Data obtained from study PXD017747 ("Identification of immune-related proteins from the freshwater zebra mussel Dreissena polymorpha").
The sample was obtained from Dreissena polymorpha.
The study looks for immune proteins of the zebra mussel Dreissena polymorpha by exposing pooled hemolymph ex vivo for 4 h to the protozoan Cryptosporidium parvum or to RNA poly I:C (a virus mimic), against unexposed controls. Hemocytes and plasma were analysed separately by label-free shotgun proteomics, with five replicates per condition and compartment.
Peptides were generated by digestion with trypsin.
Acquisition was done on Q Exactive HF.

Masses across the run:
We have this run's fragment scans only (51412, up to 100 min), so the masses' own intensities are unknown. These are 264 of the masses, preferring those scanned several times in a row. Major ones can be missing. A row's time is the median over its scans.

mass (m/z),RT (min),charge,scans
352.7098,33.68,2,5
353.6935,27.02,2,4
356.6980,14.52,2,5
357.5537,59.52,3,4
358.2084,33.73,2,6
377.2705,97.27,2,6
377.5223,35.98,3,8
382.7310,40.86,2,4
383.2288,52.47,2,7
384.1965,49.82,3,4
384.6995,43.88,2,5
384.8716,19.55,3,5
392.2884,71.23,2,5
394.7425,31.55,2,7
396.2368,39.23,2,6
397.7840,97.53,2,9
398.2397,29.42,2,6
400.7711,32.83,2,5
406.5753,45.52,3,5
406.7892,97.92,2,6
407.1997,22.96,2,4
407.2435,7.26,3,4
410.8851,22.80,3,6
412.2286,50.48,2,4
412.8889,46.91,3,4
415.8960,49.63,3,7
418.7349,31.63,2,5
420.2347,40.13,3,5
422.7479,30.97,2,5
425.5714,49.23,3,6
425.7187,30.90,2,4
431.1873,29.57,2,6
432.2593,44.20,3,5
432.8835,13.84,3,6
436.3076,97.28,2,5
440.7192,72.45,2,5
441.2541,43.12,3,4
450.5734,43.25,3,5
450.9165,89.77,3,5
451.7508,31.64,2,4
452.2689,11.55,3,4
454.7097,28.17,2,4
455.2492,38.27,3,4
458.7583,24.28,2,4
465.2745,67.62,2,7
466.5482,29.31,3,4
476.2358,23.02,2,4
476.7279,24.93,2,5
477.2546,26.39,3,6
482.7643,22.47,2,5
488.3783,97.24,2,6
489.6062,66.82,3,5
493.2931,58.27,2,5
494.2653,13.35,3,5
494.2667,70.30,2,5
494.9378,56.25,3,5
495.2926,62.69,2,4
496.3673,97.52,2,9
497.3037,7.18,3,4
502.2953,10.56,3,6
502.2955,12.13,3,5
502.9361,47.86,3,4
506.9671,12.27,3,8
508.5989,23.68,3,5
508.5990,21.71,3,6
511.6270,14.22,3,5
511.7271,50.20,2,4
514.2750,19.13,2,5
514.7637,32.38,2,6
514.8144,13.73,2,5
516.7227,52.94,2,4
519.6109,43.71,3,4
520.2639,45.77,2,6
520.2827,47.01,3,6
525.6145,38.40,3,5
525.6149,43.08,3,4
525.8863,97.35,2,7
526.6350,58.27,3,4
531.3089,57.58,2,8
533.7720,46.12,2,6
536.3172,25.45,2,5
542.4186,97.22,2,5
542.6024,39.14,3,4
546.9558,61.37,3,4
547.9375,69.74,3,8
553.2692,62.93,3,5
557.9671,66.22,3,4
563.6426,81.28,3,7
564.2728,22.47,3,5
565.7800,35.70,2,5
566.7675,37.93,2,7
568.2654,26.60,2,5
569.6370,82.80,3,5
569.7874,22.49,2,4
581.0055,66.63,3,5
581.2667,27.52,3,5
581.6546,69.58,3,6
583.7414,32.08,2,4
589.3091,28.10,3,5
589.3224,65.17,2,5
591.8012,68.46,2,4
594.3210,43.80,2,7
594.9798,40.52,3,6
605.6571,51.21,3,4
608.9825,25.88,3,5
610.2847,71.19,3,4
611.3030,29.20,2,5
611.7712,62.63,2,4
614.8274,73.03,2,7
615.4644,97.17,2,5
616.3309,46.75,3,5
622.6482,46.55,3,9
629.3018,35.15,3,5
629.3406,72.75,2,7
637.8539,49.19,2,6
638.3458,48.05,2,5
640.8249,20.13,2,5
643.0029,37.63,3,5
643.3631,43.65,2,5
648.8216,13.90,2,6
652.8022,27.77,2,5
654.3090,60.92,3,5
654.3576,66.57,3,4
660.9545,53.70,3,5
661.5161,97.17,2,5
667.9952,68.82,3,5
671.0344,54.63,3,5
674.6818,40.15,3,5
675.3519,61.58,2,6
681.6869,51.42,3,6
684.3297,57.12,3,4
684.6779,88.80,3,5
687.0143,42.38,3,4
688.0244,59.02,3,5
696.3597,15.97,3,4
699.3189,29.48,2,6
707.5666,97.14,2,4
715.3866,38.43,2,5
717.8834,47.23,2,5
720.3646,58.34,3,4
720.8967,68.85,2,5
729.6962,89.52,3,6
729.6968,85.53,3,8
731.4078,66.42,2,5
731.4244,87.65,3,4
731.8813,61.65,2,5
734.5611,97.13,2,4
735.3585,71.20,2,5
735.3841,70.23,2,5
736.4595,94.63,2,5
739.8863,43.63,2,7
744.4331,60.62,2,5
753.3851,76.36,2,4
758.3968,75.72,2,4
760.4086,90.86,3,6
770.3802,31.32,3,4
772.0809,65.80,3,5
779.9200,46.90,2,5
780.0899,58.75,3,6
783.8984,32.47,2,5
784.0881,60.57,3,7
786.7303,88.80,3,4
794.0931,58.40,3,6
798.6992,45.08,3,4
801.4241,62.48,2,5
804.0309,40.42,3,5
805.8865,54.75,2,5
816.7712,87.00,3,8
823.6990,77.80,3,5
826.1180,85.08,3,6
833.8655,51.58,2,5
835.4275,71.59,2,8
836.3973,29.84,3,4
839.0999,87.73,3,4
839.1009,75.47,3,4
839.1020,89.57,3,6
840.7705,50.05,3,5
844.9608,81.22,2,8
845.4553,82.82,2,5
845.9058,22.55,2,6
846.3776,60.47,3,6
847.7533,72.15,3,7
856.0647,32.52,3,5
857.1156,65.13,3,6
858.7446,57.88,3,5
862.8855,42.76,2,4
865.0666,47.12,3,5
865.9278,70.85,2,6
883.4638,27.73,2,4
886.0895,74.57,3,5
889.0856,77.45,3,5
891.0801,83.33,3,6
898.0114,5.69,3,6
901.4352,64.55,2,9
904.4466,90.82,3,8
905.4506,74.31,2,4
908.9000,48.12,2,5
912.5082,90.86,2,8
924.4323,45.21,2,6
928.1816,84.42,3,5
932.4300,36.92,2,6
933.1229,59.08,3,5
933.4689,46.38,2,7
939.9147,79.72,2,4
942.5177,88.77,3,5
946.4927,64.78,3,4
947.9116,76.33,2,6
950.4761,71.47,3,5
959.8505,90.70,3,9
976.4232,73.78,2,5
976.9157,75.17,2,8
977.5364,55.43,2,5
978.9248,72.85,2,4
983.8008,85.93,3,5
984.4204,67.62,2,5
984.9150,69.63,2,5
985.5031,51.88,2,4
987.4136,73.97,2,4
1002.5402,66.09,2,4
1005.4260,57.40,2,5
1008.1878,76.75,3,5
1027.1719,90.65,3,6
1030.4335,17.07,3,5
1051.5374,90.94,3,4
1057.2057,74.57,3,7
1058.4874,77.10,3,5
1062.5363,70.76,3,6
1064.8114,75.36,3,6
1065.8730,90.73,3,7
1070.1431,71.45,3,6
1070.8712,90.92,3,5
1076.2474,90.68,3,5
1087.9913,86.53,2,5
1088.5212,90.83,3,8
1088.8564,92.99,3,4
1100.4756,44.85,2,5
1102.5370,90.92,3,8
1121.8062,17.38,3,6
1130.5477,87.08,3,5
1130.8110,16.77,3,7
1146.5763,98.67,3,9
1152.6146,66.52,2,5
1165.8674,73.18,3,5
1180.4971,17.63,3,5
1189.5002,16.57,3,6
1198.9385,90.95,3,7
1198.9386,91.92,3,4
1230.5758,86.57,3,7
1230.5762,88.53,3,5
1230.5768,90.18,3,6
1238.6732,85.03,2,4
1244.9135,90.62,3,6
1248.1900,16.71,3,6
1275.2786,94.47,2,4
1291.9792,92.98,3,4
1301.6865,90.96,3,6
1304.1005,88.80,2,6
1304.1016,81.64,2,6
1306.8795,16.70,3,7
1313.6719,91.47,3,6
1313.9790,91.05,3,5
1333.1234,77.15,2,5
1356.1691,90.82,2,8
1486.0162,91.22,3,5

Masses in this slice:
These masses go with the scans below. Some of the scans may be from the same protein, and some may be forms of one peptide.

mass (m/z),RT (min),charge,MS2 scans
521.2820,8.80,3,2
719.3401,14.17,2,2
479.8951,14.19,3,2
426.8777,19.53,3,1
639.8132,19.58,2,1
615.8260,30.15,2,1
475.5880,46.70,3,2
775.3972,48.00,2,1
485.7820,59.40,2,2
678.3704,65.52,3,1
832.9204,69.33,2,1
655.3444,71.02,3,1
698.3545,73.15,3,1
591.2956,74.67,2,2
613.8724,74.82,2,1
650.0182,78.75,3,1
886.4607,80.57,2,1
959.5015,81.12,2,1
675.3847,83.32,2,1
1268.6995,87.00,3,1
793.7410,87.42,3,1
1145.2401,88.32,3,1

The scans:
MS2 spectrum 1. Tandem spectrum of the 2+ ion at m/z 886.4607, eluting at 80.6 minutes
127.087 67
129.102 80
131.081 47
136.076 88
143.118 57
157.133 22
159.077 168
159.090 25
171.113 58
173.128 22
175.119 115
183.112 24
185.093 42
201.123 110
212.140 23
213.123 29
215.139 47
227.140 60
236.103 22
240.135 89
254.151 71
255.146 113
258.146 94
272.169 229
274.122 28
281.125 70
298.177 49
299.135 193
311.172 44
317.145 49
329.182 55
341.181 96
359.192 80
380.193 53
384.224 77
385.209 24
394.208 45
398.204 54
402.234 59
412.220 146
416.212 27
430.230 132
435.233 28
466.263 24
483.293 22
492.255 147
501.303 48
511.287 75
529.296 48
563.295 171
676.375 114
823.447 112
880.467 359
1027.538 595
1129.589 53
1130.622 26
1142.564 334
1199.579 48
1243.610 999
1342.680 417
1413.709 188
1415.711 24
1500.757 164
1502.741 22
Shortlist: {"TGLSAVTDFGFIAGYPR": "90%"}
Protein: Beta-lactamase-related domain-containing protein (DPMN_097360, A0A9D4LB03)
Annotation: 131.081 = a2, 136.076 = immonium Y, 143.118 = GL-CO internal, 159.077 = b2, 171.113 = GL internal, 173.128 = LS-CO internal, 175.119 = y1, 183.112 = LS-H2O internal, 201.123 = LS internal, 240.135 = GLS-H2O internal, 254.151 = b3-H2O, 255.146 = y2-NH3, 258.146 = GLS internal, 272.169 = y2, 329.182 = GLSA internal, 341.181 = b4-H2O, 359.192 = b4, 402.234 = a5, 412.220 = b5-H2O, 430.230 = b5, 435.233 = y3, 492.255 = y4, 501.303 = a6, 511.287 = b6-H2O, 529.296 = b6, 563.295 = y5, 676.375 = y6, 823.447 = y7, 880.467 = y8, 1027.538 = y9, 1142.564 = y10, 1243.610 = y11, 1342.680 = y12, 1413.709 = y13, 1500.757 = b15

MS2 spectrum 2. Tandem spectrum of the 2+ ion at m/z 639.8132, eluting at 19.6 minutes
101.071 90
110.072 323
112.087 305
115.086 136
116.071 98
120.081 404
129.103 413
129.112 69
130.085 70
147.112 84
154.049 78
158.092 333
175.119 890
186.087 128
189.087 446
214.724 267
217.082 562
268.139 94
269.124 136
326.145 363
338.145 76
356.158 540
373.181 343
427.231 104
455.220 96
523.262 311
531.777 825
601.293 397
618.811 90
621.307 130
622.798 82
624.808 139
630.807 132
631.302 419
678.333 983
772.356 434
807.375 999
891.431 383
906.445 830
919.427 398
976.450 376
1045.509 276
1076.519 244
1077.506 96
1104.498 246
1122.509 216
Shortlist: {"SERVEGGGFGQR": "99%"}
Protein: Hyaluronan/mRNA-binding protein domain-containing protein (DPMN_092745, A0A9D4R0C1)
Annotation: 101.071 = immonium Q, 112.087 = immonium R-NH3, 120.081 = immonium F, 129.112 = immonium R, 158.092 = y1-NH3, 175.119 = y1, 186.087 = GQ internal, 189.087 = a2, 217.082 = b2, 356.158 = b3-NH3, 373.181 = b3, 455.220 = b4-NH3, 523.262 = y10-NH3(2+), 531.777 = y10(2+), 601.293 = b5, 621.307 = y6, 630.807 = p-H2O(2+), 631.302 = p-NH3(2+), 678.333 = y7, 772.356 = b8, 807.375 = y8, 891.431 = a9, 906.445 = y9, 919.427 = b9, 976.450 = b10, 1045.509 = y10-NH3, 1076.519 = a11, 1104.498 = b11

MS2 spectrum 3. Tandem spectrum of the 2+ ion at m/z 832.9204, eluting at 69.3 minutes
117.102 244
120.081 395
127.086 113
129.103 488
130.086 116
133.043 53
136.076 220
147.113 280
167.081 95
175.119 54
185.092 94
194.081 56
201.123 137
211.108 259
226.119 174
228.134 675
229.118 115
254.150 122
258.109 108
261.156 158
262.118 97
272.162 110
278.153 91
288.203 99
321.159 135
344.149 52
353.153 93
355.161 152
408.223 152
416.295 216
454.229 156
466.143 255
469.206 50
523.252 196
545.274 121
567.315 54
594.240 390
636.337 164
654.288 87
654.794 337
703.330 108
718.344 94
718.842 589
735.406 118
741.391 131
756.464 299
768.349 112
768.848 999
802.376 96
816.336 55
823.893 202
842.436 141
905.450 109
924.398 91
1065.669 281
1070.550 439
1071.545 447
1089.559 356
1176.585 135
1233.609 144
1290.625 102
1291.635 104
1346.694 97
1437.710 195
Shortlist: {"VQFNSPQEVLDFNK": "99%"}
Protein: Beta-lactamase-related domain-containing protein (DPMN_097360, A0A9D4LB03)
Annotation: 120.081 = immonium F, 129.103 = y1-H2O, 130.086 = y1-NH3, 147.113 = y1, 211.108 = b2-NH3, 228.134 = b2, 261.156 = y2, 355.161 = PQE internal, 408.223 = y3, 454.229 = PQEV internal, 523.252 = y4, 545.274 = y9(2+), 567.315 = PQEVL internal, 636.337 = y5, 735.406 = y6, 1071.545 = y9-H2O, 1089.559 = y9, 1176.585 = y10, 1290.625 = y11, 1291.635 = y11 M+1, 1437.710 = y12

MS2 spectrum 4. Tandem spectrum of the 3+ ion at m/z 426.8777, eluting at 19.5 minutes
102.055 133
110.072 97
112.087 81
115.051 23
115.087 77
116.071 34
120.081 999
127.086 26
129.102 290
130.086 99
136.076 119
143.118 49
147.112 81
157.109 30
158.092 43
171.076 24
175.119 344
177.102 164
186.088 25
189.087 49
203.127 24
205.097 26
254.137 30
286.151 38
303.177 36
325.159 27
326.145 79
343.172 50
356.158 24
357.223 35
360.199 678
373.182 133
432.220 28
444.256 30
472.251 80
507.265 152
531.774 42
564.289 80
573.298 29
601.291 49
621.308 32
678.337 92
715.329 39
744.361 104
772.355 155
The same neutral mass as scan 2, in a different charge state and at about the same time. Shared peaks include that scan's b3, b5, b8, y1, y6, y7 and y10(2+).
Shortlist: {"SERVEGGGFGQR": "99%"}
Protein: Hyaluronan/mRNA-binding protein domain-containing protein (DPMN_092745, A0A9D4R0C1)
Annotation: 102.055 = immonium E, 112.087 = immonium R-NH3, 115.051 = GG internal, 120.081 = immonium F, 157.109 = y1-H2O, 158.092 = y1-NH3, 175.119 = y1, 177.102 = GF-CO internal, 186.088 = GQ internal, 189.087 = a2, 205.097 = GF internal, 254.137 = y4(2+), 286.151 = y2-NH3, 303.177 = y2, 343.172 = y3-NH3, 356.158 = b3-NH3, 360.199 = y3, 373.182 = b3, 444.256 = a4, 472.251 = b4, 507.265 = y4, 531.774 = y10(2+), 564.289 = y5, 573.298 = a5, 601.291 = b5, 621.308 = y6, 678.337 = y7, 715.329 = b7, 744.361 = a8, 772.355 = b8

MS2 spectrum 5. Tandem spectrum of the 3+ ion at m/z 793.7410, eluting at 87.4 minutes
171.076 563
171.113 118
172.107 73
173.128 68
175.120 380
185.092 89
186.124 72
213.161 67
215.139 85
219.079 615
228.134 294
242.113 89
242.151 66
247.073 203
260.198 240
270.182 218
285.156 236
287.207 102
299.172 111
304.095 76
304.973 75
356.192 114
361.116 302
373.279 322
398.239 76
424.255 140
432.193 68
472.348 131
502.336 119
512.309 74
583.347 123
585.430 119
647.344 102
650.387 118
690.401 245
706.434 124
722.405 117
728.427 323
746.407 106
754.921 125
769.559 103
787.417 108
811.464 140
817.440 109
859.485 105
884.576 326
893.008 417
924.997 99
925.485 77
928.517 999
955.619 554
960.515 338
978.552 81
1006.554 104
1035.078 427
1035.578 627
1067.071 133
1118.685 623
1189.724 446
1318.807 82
Shortlist: {"DMGGVAYLEGLM[+15.9949]RELPELLTR": "90%"}
Protein: ALIX V-shaped domain-containing protein (DPMN_056792, A0A9D4HTJ0)
Annotation: 175.120 = y1, 186.124 = y3-H2O(2+), 219.079 = a2, 228.134 = GVA internal, 247.073 = b2, 285.156 = GGVA internal, 304.095 = b3, 361.116 = b4, 502.336 = y4, 690.401 = y12-CH4SO(2+), 722.405 = y12(2+), 728.427 = y6, 924.997 = y15(2+), 928.517 = y16-CH4SO(2+), 960.515 = y16(2+), 1035.078 = y19-CH4SO(2+), 1035.578 = y19-CH4SO(2+) M+1, 1067.071 = y19(2+)
Probably co-isolated: LGVQAYADALLVIIK [z=2] - 171.113 = b2, 260.198 = y2, 270.182 = b3, 373.279 = y3, 398.239 = b4, 472.348 = y4, 585.430 = y5, 884.576 = y8, 955.619 = y9, 1118.685 = y10, 1189.724 = y11

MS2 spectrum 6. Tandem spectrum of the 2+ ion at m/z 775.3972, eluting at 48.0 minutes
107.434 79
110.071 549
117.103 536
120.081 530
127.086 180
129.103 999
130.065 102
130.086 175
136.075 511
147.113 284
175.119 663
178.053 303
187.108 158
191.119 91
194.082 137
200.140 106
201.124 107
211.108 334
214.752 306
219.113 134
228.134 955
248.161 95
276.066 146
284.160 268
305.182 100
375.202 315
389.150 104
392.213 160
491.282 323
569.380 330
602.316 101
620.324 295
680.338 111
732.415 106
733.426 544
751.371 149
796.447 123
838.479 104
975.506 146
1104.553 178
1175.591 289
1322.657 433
Shortlist: {"VQFAENQIEVSGTK": "99%"}
Protein: Poly [ADP-ribose] polymerase (DPMN_010759, A0A9D4N2A7)
Annotation: 120.081 = immonium F, 129.103 = y1-H2O, 130.086 = y1-NH3, 147.113 = y1, 187.108 = VS internal, 191.119 = FA-CO internal, 200.140 = a2, 211.108 = b2-NH3, 219.113 = FA internal, 228.134 = b2, 248.161 = y2, 305.182 = y3, 375.202 = b3, 392.213 = y4, 491.282 = y5, 602.316 = y6-H2O, 620.324 = y6, 975.506 = y9, 1104.553 = y10, 1175.591 = y11, 1322.657 = y12

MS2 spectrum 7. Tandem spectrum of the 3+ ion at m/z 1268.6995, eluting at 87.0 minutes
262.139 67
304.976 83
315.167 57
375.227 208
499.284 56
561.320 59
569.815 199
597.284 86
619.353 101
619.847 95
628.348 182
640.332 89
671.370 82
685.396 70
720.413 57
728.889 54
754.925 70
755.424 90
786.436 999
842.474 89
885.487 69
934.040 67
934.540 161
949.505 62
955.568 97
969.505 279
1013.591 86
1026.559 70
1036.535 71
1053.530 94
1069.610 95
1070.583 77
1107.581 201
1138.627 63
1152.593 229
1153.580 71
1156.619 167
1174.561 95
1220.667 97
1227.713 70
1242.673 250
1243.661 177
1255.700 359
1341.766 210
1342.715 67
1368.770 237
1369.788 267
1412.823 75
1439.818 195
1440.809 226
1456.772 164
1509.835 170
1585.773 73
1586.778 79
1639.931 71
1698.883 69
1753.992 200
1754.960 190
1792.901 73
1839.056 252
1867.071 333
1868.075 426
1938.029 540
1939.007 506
Shortlist: {"LREQTTLLNSVLASLNLPAALEDVGGDKVPQSVLDK": "99%"}
Protein: ALIX V-shaped domain-containing protein (DPMN_056792, A0A9D4HTJ0)
Annotation: 262.139 = y2, 315.167 = LNS internal, 375.227 = y3, 561.320 = y5, 569.815 = b10-H2O(2+), 597.284 = PAALED internal, 619.353 = b11-H2O(2+), 619.847 = b11-NH3(2+), 628.348 = b5, 640.332 = PQSVLD internal, 671.370 = y13(2+), 720.413 = b13(2+), 728.889 = y14(2+), 754.925 = b14-H2O(2+), 755.424 = b14-NH3(2+), 786.436 = y7, 842.474 = b7, 885.487 = y8, 934.040 = b17(2+), 955.568 = b8, 969.505 = y19(2+), 1013.591 = y9, 1069.610 = b9, 1138.627 = b10-H2O, 1156.619 = b10, 1227.713 = a11, 1242.673 = y12, 1255.700 = b11, 1368.770 = b12, 1439.818 = b13, 1456.772 = y14, 1509.835 = b29(2+), 1639.931 = b15, 1698.883 = y16, 1753.992 = b16, 1867.071 = b17, 1868.075 = b17 M+1, 1938.029 = y19

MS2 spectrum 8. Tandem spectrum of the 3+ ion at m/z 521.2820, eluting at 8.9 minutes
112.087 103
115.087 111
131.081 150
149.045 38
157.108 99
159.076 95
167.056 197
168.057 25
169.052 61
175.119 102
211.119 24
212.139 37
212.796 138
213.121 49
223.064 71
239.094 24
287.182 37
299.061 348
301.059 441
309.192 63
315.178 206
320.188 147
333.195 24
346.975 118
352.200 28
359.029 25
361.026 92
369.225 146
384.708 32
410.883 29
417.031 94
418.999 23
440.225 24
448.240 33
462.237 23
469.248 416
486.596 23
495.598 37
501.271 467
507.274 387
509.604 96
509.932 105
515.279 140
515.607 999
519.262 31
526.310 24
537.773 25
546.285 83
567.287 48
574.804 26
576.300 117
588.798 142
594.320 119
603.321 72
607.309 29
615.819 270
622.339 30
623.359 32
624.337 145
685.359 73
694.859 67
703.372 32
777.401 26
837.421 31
Shortlist: {"SARPPREENRPPR": "99%"}
Protein: Hyaluronan/mRNA-binding protein domain-containing protein (DPMN_092745, A0A9D4R0C1)
Annotation: 112.087 = immonium R-NH3, 131.081 = a2, 157.108 = y1-H2O, 159.076 = b2, 175.119 = y1, 287.182 = a3, 315.178 = b3, 320.188 = y5(2+), 333.195 = b6(2+), 352.200 = y3-NH3, 369.225 = y3, 384.708 = y6(2+), 440.225 = y7-H2O(2+), 462.237 = b8(2+), 515.279 = p-H2O(3+), 515.607 = p-NH3(3+), 519.262 = b9(2+), 567.287 = y9-NH3(2+), 588.798 = b10-NH3(2+), 615.819 = y10-NH3(2+), 622.339 = y5-NH3, 624.337 = y10(2+), 685.359 = b12-H2O(2+), 777.401 = b7-NH3

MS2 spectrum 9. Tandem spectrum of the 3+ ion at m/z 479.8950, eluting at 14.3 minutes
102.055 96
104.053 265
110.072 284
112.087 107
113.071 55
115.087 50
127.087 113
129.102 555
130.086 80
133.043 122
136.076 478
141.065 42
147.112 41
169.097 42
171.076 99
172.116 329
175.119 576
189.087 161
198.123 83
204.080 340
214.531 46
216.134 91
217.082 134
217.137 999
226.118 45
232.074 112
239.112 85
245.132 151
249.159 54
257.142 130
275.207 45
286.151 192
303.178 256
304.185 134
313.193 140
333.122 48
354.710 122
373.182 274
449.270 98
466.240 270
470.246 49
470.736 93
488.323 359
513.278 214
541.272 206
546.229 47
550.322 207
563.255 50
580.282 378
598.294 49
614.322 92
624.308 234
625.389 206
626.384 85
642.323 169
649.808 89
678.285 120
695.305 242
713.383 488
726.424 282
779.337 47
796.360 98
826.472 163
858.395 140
Shortlist: {"SERPATTDNYQR": "99%"}
Protein: Hyaluronan/mRNA-binding protein domain-containing protein (DPMN_092745, A0A9D4R0C1)
Annotation: 102.055 = immonium E, 112.087 = immonium R-NH3, 136.076 = immonium Y, 175.119 = y1, 189.087 = a2, 217.082 = b2, 286.151 = y2-NH3, 303.178 = y2, 373.182 = b3, 466.240 = y3, 513.278 = a5, 541.272 = b5, 563.255 = y4-NH3, 580.282 = y4, 614.322 = a6, 624.308 = b6-H2O, 642.323 = b6, 678.285 = y5-NH3, 695.305 = y5, 779.337 = y6-NH3, 796.360 = y6, 858.395 = b8

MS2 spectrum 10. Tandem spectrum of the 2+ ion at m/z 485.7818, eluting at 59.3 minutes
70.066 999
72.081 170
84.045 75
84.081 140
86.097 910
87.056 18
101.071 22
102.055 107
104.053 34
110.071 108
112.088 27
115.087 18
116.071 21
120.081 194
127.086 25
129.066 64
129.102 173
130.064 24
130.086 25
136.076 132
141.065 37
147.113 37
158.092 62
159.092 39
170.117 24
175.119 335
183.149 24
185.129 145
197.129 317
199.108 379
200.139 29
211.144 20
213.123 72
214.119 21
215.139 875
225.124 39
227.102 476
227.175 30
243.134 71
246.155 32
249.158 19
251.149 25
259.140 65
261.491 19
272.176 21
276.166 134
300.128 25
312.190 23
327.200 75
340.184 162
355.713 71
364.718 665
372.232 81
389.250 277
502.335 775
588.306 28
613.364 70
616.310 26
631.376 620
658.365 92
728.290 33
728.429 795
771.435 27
Against scan 5, this peptide measures about 1408.65 Da lighter. The peaks in common include that scan's y1, y4 and y6.
Shortlist: {"ELPELLTR": "99%"}
Protein: ALIX V-shaped domain-containing protein (DPMN_056792, A0A9D4HTJ0)
Annotation: 70.066 = immonium P, 84.045 = immonium E-H2O, 86.097 = immonium L/I, 102.055 = a1, 112.088 = immonium R-NH3, 158.092 = y1-NH3, 175.119 = y1, 183.149 = LP-CO internal, 199.108 = PE-CO internal, 211.144 = LP internal, 215.139 = a2, 225.124 = b2-H2O, 227.102 = PE internal, 227.175 = LL internal, 243.134 = b2, 259.140 = y2-NH3, 276.166 = y2, 312.190 = a3, 340.184 = b3, 355.713 = y6-H2O(2+), 364.718 = y6(2+), 389.250 = y3, 502.335 = y4, 613.364 = y5-H2O, 631.376 = y5, 728.429 = y6

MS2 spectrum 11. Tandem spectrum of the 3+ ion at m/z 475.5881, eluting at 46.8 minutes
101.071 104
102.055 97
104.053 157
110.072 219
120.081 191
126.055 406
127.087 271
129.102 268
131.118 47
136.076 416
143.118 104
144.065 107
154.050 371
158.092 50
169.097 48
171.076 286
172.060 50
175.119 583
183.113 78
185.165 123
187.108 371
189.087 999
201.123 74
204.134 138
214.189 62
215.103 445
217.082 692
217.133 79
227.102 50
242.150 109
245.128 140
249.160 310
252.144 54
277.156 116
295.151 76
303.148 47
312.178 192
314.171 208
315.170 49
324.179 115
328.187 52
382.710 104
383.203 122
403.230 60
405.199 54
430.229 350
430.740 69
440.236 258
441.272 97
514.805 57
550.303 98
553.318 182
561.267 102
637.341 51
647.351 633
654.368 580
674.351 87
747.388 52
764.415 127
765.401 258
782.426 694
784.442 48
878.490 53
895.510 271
Shortlist: none found

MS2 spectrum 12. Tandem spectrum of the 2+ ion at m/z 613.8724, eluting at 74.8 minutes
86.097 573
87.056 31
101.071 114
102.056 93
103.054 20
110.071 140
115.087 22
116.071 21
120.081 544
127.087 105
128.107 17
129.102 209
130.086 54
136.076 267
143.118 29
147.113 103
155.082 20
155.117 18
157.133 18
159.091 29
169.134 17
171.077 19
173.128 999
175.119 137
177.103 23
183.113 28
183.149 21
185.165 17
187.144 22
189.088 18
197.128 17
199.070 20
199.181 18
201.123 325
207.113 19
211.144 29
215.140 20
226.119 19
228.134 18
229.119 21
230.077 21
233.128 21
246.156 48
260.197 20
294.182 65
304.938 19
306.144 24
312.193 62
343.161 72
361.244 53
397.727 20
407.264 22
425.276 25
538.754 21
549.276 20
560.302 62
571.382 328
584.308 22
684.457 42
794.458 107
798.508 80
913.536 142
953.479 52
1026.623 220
Shortlist: {"TVLDNLPITIK": "50%", "TVLDNLPLTIK": "50%"}
The I/L forms fit the peaks equally well.
Protein: Poly [ADP-ribose] polymerase (DPMN_010759, A0A9D4N2A7)
Annotation for the leading candidate: 86.097 = immonium L/I, 87.056 = immonium N, 129.102 = y1-H2O, 130.086 = y1-NH3, 147.113 = y1, 173.128 = a2, 183.113 = b2-H2O, 183.149 = LP-CO internal, 187.144 = IT-CO internal, 197.128 = IT-H2O internal, 201.123 = b2, 211.144 = LP internal, 215.140 = IT internal, 228.134 = NL internal, 229.119 = LD internal, 230.077 = DN internal, 260.197 = y2, 294.182 = PIT-H2O internal, 312.193 = PIT internal, 343.161 = LDN internal, 361.244 = y3, 425.276 = LPIT internal, 571.382 = y5, 798.508 = y7, 913.536 = y8, 1026.623 = y9

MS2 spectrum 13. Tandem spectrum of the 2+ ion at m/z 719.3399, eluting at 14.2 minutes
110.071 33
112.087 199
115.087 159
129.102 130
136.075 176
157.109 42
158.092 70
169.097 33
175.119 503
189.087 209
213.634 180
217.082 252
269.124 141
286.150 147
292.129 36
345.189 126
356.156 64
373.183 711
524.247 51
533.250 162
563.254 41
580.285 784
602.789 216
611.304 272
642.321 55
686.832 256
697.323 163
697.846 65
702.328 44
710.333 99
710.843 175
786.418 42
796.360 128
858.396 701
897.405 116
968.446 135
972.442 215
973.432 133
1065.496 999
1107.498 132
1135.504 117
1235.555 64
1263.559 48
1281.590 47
Same neutral mass as scan 9, in a different charge state and at about the same time. Recurring here: scan 9's b2, b3, b6, b8, y1, y4 and y6.
Shortlist: {"SERPATTDNYQR": "99%"}
Protein: Hyaluronan/mRNA-binding protein domain-containing protein (DPMN_092745, A0A9D4R0C1)
Annotation: 112.087 = immonium R-NH3, 136.075 = immonium Y, 157.109 = y1-H2O, 158.092 = y1-NH3, 169.097 = PA internal, 175.119 = y1, 189.087 = a2, 217.082 = b2, 286.150 = y2-NH3, 292.129 = YQ internal, 345.189 = a3, 356.156 = b3-NH3, 373.183 = b3, 524.247 = b5-NH3, 533.250 = y9(2+), 563.254 = y4-NH3, 580.285 = y4, 602.789 = y10-NH3(2+), 611.304 = y10(2+), 642.321 = b6, 710.333 = p-H2O(2+), 796.360 = y6, 858.396 = b8, 897.405 = y7, 968.446 = y8, 972.442 = b9, 1065.496 = y9, 1135.504 = b10, 1263.559 = b11

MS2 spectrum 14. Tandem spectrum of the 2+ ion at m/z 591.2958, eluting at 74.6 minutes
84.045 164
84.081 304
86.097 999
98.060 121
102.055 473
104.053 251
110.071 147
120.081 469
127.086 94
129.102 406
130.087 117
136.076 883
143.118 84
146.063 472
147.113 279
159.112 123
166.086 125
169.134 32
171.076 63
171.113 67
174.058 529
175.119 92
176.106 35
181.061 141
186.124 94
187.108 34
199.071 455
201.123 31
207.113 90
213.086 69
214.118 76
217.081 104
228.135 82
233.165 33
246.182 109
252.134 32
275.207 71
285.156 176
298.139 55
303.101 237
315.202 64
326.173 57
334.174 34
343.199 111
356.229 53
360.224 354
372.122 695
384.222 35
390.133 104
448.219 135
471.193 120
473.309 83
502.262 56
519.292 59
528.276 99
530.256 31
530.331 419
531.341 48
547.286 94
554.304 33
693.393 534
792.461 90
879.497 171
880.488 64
Shortlist: {"[+42.0106]-MESVYGINVK": "99%"}
Protein: Hyaluronan/mRNA-binding protein domain-containing protein (DPMN_092745, A0A9D4R0C1)
Annotation: 84.045 = immonium E-H2O, 84.081 = immonium K-NH3, 86.097 = immonium L/I, 102.055 = immonium E, 104.053 = immonium M, 129.102 = y1-H2O, 130.087 = y1-NH3, 136.076 = immonium Y, 143.118 = GI-CO internal, 146.063 = a1, 147.113 = y1, 159.112 = SV-CO internal, 171.113 = GI internal, 174.058 = b1, 186.124 = NV-CO internal, 187.108 = SV internal, 199.071 = ES-H2O internal, 214.118 = NV internal, 217.081 = ES internal, 228.135 = IN internal, 246.182 = y2, 285.156 = GIN internal, 303.101 = b2, 334.174 = YGI internal, 343.199 = y3-NH3, 360.224 = y3, 372.122 = b3-H2O, 384.222 = GINV internal, 390.133 = b3, 448.219 = YGIN internal, 471.193 = b4-H2O, 473.309 = y4, 530.331 = y5, 693.393 = y6, 792.461 = y7, 879.497 = y8

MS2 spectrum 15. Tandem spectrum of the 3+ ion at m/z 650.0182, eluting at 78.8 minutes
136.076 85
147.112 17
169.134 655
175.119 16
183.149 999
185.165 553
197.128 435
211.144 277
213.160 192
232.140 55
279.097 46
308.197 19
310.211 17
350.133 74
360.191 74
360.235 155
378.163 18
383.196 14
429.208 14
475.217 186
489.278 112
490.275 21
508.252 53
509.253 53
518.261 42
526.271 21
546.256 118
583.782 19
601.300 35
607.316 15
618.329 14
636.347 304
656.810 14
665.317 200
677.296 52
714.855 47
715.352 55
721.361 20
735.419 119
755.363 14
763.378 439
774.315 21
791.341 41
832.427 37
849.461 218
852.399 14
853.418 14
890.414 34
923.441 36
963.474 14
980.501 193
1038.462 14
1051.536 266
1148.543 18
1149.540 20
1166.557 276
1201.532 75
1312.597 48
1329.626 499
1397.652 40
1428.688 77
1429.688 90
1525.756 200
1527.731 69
Shortlist: {"IVPIPVYDAMNVFEGRK": "99%"}
Protein: ALIX V-shaped domain-containing protein (DPMN_056792, A0A9D4HTJ0)
Annotation: 136.076 = immonium Y, 147.112 = y1, 169.134 = VP-CO internal, 183.149 = PI-CO internal, 185.165 = a2, 197.128 = VP internal, 211.144 = PI internal, 213.160 = b2, 279.097 = YD internal, 308.197 = PIP internal, 310.211 = b3, 350.133 = YDA internal, 360.191 = PVY internal, 360.235 = y3, 378.163 = VYD internal, 475.217 = PVYD internal, 489.278 = y4, 526.271 = y9(2+), 546.256 = PVYDA internal, 583.782 = y10(2+), 618.329 = y5-H2O, 636.347 = y5, 656.810 = y11-NH3(2+), 665.317 = y11(2+), 677.296 = PVYDAM internal, 714.855 = y12(2+), 715.352 = y12(2+) M+1, 735.419 = y6, 763.378 = y13(2+), 832.427 = y7-NH3, 849.461 = y7, 963.474 = y8-NH3, 980.501 = y8, 1051.536 = y9, 1148.543 = y10-H2O, 1149.540 = y10-NH3, 1166.557 = y10, 1312.597 = y11-NH3, 1329.626 = y11, 1428.688 = y12, 1429.688 = y12 M+1, 1525.756 = y13

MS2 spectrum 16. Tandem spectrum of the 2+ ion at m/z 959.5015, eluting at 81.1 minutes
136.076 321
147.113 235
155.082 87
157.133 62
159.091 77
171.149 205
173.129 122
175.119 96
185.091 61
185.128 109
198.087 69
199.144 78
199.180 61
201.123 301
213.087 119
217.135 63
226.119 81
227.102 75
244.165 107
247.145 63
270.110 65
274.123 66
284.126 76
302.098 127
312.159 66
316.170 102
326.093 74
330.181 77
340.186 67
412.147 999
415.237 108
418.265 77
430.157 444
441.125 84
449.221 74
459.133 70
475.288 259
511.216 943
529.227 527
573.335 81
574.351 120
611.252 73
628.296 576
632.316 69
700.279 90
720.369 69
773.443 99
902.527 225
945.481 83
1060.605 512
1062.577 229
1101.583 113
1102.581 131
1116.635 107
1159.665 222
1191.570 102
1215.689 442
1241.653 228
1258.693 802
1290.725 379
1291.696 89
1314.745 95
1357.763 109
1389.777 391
Shortlist: {"[+42.0106]-GDNTVVMVTGGTGLVGSAIK": "99%"}
Protein: GDP-L-fucose synthase (DPMN_046022, A0A9D4D7M2)
Annotation: 147.113 = y1, 157.133 = AI-CO internal, 171.149 = VV-CO internal, 173.129 = TV-CO internal, 185.128 = AI internal, 199.144 = VV internal, 201.123 = TV internal, 412.147 = b4-H2O, 418.265 = y4, 430.157 = b4, 475.288 = y5, 511.216 = b5-H2O, 529.227 = b5, 574.351 = y6, 628.296 = b6, 902.527 = y10, 1060.605 = y12, 1159.665 = y13, 1290.725 = y14, 1389.777 = y15

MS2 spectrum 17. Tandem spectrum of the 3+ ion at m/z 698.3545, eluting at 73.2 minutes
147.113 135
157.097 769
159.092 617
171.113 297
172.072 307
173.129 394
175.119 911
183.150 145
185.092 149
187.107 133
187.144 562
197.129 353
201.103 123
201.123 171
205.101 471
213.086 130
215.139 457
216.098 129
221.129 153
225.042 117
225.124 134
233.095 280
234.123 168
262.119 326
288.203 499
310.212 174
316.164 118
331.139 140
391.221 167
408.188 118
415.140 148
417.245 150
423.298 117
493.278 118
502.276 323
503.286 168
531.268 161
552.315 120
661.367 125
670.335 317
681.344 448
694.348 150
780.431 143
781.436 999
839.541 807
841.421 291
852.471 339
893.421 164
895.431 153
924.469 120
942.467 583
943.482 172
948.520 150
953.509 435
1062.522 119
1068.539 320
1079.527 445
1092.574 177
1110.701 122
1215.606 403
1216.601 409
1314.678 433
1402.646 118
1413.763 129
Shortlist: {"TMNFSVVVFDTAPTGHTLR": "99%"}
Protein: ArsA/GET3 Anion-transporting ATPase-like domain-containing protein (DPMN_137526, A0A9D4JES5)
Annotation: 175.119 = y1, 205.101 = a2, 233.095 = b2, 288.203 = y2, 391.221 = y7(2+), 781.436 = y7, 852.471 = y8, 953.509 = y9, 1068.539 = y10, 1215.606 = y11, 1216.601 = y11 M+1, 1314.678 = y12, 1413.763 = y13

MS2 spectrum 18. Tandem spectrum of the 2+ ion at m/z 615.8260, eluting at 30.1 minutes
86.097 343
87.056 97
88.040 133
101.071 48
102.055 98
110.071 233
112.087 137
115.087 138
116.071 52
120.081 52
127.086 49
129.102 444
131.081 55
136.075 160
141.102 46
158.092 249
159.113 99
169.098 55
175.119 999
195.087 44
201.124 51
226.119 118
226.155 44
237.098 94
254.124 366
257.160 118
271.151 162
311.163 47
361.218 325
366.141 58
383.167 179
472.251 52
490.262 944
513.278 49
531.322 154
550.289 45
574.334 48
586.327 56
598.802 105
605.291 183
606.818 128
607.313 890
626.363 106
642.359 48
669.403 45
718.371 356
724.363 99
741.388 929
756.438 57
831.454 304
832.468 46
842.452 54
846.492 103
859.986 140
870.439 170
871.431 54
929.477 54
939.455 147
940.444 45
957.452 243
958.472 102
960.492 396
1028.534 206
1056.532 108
Shortlist: {"NREILDESVR": "99%"}
Protein: ALIX V-shaped domain-containing protein (DPMN_056792, A0A9D4HTJ0)
Annotation: 86.097 = immonium L/I, 87.056 = a1, 88.040 = immonium D, 102.055 = immonium E, 112.087 = immonium R-NH3, 158.092 = y1-NH3, 175.119 = y1, 254.124 = b2-NH3, 257.160 = y2-NH3, 271.151 = b2, 361.218 = y3, 383.167 = b3-NH3, 472.251 = y4-H2O, 490.262 = y4, 513.278 = b4, 550.289 = y9-NH3(2+), 605.291 = y5, 606.818 = p-H2O(2+), 607.313 = p-NH3(2+), 626.363 = b5, 718.371 = y6, 724.363 = b6-NH3, 741.388 = b6, 831.454 = y7, 870.439 = b7, 939.455 = b8-H2O, 940.444 = b8-NH3, 957.452 = b8, 960.492 = y8, 1028.534 = a9, 1056.532 = b9

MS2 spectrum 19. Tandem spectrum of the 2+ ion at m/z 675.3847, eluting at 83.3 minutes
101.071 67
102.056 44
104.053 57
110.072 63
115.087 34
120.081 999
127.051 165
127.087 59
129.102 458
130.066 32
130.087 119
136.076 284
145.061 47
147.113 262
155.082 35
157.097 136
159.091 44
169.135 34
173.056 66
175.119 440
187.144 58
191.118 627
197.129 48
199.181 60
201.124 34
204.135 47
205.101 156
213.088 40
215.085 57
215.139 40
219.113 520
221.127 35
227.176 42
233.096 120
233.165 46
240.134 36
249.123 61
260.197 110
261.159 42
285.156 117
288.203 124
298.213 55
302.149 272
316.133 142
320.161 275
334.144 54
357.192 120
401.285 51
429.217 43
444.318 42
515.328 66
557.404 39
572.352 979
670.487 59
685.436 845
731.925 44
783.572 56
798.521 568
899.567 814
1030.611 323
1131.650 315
Shortlist: {"AFTMTLLGNLIR": "99%"}
Protein: Beta-lactamase-related domain-containing protein (DPMN_097360, A0A9D4LB03)
Annotation: 104.053 = immonium M, 120.081 = immonium F, 175.119 = y1, 187.144 = TL-CO internal, 191.118 = a2, 197.129 = TL-H2O internal, 199.181 = LL-CO internal, 205.101 = TM-CO internal, 215.085 = TM-H2O internal, 215.139 = TL internal, 219.113 = b2, 221.127 = FT-CO internal, 227.176 = LL internal, 233.096 = TM internal, 249.123 = FT internal, 285.156 = LGN internal, 288.203 = y2, 302.149 = b3-H2O, 316.133 = TMT-H2O internal, 320.161 = b3, 334.144 = TMT internal, 401.285 = y3, 515.328 = y4, 572.352 = y5, 685.436 = y6, 798.521 = y7, 899.567 = y8, 1030.611 = y9, 1131.650 = y10

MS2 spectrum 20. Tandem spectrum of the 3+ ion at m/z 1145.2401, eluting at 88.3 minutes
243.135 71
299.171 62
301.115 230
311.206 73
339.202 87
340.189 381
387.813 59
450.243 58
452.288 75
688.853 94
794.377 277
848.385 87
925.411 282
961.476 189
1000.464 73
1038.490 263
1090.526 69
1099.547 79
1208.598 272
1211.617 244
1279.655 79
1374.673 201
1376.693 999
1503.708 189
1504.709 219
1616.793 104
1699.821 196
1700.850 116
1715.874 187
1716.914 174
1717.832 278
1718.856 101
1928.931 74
Shortlist: {"NGELELGFTHLYELTPLEPAGLLMSSGADMVK via the M+1 peak": "90%"}
Protein: Beta-lactamase-related domain-containing protein (DPMN_097360, A0A9D4LB03)
Annotation: 243.135 = EL internal, 301.115 = b3, 339.202 = PAGL internal, 340.189 = PLE internal, 452.288 = PAGLL internal, 688.853 = y14(2+), 794.377 = y8, 925.411 = y9, 961.476 = b9, 1038.490 = y10, 1208.598 = y12, 1211.617 = b11, 1279.655 = y13, 1374.673 = b12, 1376.693 = y14, 1503.708 = b13, 1504.709 = b13 M+1, 1616.793 = b14, 1699.821 = b15-H2O, 1700.850 = b15-NH3, 1715.874 = y17, 1717.832 = b15

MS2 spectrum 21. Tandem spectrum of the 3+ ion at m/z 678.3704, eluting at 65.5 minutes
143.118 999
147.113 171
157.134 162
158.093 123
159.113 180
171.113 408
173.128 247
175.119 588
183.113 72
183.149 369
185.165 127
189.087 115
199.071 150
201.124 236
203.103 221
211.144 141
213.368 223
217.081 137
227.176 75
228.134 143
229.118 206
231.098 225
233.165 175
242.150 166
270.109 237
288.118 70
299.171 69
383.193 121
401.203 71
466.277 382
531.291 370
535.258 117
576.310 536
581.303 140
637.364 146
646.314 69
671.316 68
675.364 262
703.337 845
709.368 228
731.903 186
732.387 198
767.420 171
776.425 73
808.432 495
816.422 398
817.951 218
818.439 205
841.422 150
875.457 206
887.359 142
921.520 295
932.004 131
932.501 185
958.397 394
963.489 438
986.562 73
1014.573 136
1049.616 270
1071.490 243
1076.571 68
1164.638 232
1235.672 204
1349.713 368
Shortlist: {"GILDTAINADKIVQDKYR": "99%"}
Protein: ALIX V-shaped domain-containing protein (DPMN_056792, A0A9D4HTJ0)
Annotation: 143.118 = a2, 158.093 = y1-NH3, 171.113 = b2, 175.119 = y1, 270.109 = DTA-H2O internal, 288.118 = DTA internal, 299.171 = AIN internal, 401.203 = LDTA internal, 466.277 = y3, 581.303 = y4, 675.364 = y11(2+), 709.368 = y5, 731.903 = y12(2+), 767.420 = y13(2+), 808.432 = y6, 817.951 = y14(2+), 875.457 = y15(2+), 921.520 = y7, 932.004 = y16(2+), 932.501 = y16(2+) M+1, 1049.616 = y8, 1164.638 = y9, 1235.672 = y10, 1349.713 = y11
Probably co-isolated: DTSGHFQNALFLGDVQER [z=3] - 217.081 = b2, 531.291 = y4, 646.314 = y5, 703.337 = y6, 816.422 = y7, 887.359 = b8, 958.397 = b9, 963.489 = y8, 1071.490 = b10, 1076.571 = y9

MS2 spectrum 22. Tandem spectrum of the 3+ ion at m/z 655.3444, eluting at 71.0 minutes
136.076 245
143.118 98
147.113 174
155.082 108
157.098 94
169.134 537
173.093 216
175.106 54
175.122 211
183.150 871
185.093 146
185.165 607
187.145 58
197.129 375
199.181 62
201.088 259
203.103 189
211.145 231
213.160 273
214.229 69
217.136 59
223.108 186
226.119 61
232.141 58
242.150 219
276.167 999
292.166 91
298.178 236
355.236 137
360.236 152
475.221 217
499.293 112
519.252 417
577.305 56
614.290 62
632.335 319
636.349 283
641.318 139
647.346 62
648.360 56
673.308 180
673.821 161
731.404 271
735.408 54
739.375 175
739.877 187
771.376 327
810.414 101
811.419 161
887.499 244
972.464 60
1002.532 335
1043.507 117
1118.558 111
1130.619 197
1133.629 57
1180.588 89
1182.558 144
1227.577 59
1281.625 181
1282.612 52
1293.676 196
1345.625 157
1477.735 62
Against scan 15, this peptide measures about 15.98 Da heavier. Shared peaks include scan 15's b2, y1, y3, y5 and y6. Shifted by that mass, divided by the ion's charge: scan 15's y10 to 1182.558, y11 to 1345.625, y11(2+) to 673.308, y13(2+) to 771.376.
Shortlist: {"IVPIPVYDAM[+15.9949]NVFEGRK": "90%"}
Protein: ALIX V-shaped domain-containing protein (DPMN_056792, A0A9D4HTJ0)
Annotation: 136.076 = immonium Y, 147.113 = y1, 185.165 = a2, 213.160 = b2, 360.236 = y3, 475.221 = PVYD internal, 636.349 = y5, 641.318 = y11-CH4SO(2+), 673.308 = y11(2+), 735.408 = y6, 739.375 = y13-CH4SO(2+), 739.877 = y13-CH4SO(2+) M+1, 771.376 = y13(2+), 1118.558 = y10-CH4SO, 1182.558 = y10, 1281.625 = y11-CH4SO, 1345.625 = y11, 1477.735 = y13-CH4SO

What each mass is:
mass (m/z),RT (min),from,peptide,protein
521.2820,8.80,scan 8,SARPPREENRPPR,Hyaluronan/mRNA-binding protein domain-containing protein (A0A9D4R0C1)
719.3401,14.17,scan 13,SERPATTDNYQR,Hyaluronan/mRNA-binding protein domain-containing protein (A0A9D4R0C1)
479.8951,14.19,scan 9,SERPATTDNYQR,Hyaluronan/mRNA-binding protein domain-containing protein (A0A9D4R0C1)
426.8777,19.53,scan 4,SERVEGGGFGQR,Hyaluronan/mRNA-binding protein domain-containing protein (A0A9D4R0C1)
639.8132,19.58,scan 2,SERVEGGGFGQR,Hyaluronan/mRNA-binding protein domain-containing protein (A0A9D4R0C1)
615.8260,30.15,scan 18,NREILDESVR,ALIX V-shaped domain-containing protein (A0A9D4HTJ0)
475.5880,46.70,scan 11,unassigned,-
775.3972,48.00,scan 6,VQFAENQIEVSGTK,Poly [ADP-ribose] polymerase (A0A9D4N2A7)
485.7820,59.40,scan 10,ELPELLTR,ALIX V-shaped domain-containing protein (A0A9D4HTJ0)
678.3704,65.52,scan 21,GILDTAINADKIVQDKYR,ALIX V-shaped domain-containing protein (A0A9D4HTJ0)
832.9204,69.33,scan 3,VQFNSPQEVLDFNK,Beta-lactamase-related domain-containing protein (A0A9D4LB03)
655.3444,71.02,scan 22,IVPIPVYDAM[+15.9949]NVFEGRK,ALIX V-shaped domain-containing protein (A0A9D4HTJ0)
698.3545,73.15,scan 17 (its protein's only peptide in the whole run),TMNFSVVVFDTAPTGHTLR,ArsA/GET3 Anion-transporting ATPase-like domain-containing protein (A0A9D4JES5) (rests on one peptide)
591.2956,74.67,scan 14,[+42.0106]-MESVYGINVK,Hyaluronan/mRNA-binding protein domain-containing protein (A0A9D4R0C1)
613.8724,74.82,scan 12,TVLDNLPITIK (I or L uncertain),Poly [ADP-ribose] polymerase (A0A9D4N2A7)
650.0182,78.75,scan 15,IVPIPVYDAMNVFEGRK,ALIX V-shaped domain-containing protein (A0A9D4HTJ0)
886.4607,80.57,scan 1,TGLSAVTDFGFIAGYPR,Beta-lactamase-related domain-containing protein (A0A9D4LB03)
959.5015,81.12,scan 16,[+42.0106]-GDNTVVMVTGGTGLVGSAIK,GDP-L-fucose synthase (A0A9D4D7M2)
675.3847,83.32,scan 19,AFTMTLLGNLIR,Beta-lactamase-related domain-containing protein (A0A9D4LB03)
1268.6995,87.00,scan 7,LREQTTLLNSVLASLNLPAALEDVGGDKVPQSVLDK,ALIX V-shaped domain-containing protein (A0A9D4HTJ0)
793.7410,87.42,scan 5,DMGGVAYLEGLM[+15.9949]RELPELLTR,ALIX V-shaped domain-containing protein (A0A9D4HTJ0)
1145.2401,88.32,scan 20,NGELELGFTHLYELTPLEPAGLLMSSGADMVK via the M+1 peak,Beta-lactamase-related domain-containing protein (A0A9D4LB03)

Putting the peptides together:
- Scans 1, 3, 19 and 20: 4 peptides of Beta-lactamase-related domain-containing protein (DPMN_097360, A0A9D4LB03). These scans cover residues 89-100, 139-155, 240-271 and 521-534 of its 583 residues.
- Scans 2, 4, 8, 9, 13 and 14: 4 peptides of Hyaluronan/mRNA-binding protein domain-containing protein (DPMN_092745, A0A9D4R0C1). These scans cover residues 1-10, 90-102 and 115-138 of its 384 residues.
- Scans 5, 7, 10, 15, 18, 21 and 22: 6 peptides of ALIX V-shaped domain-containing protein (DPMN_056792, A0A9D4HTJ0). These scans cover residues 21-37, 48-83, 89-119 and 160-177 of its 336 residues.
- Scans 6 and 12: 2 peptides of Poly [ADP-ribose] polymerase (DPMN_010759, A0A9D4N2A7). These scans cover residues 691-701 and 1477-1490 of its 2321 residues.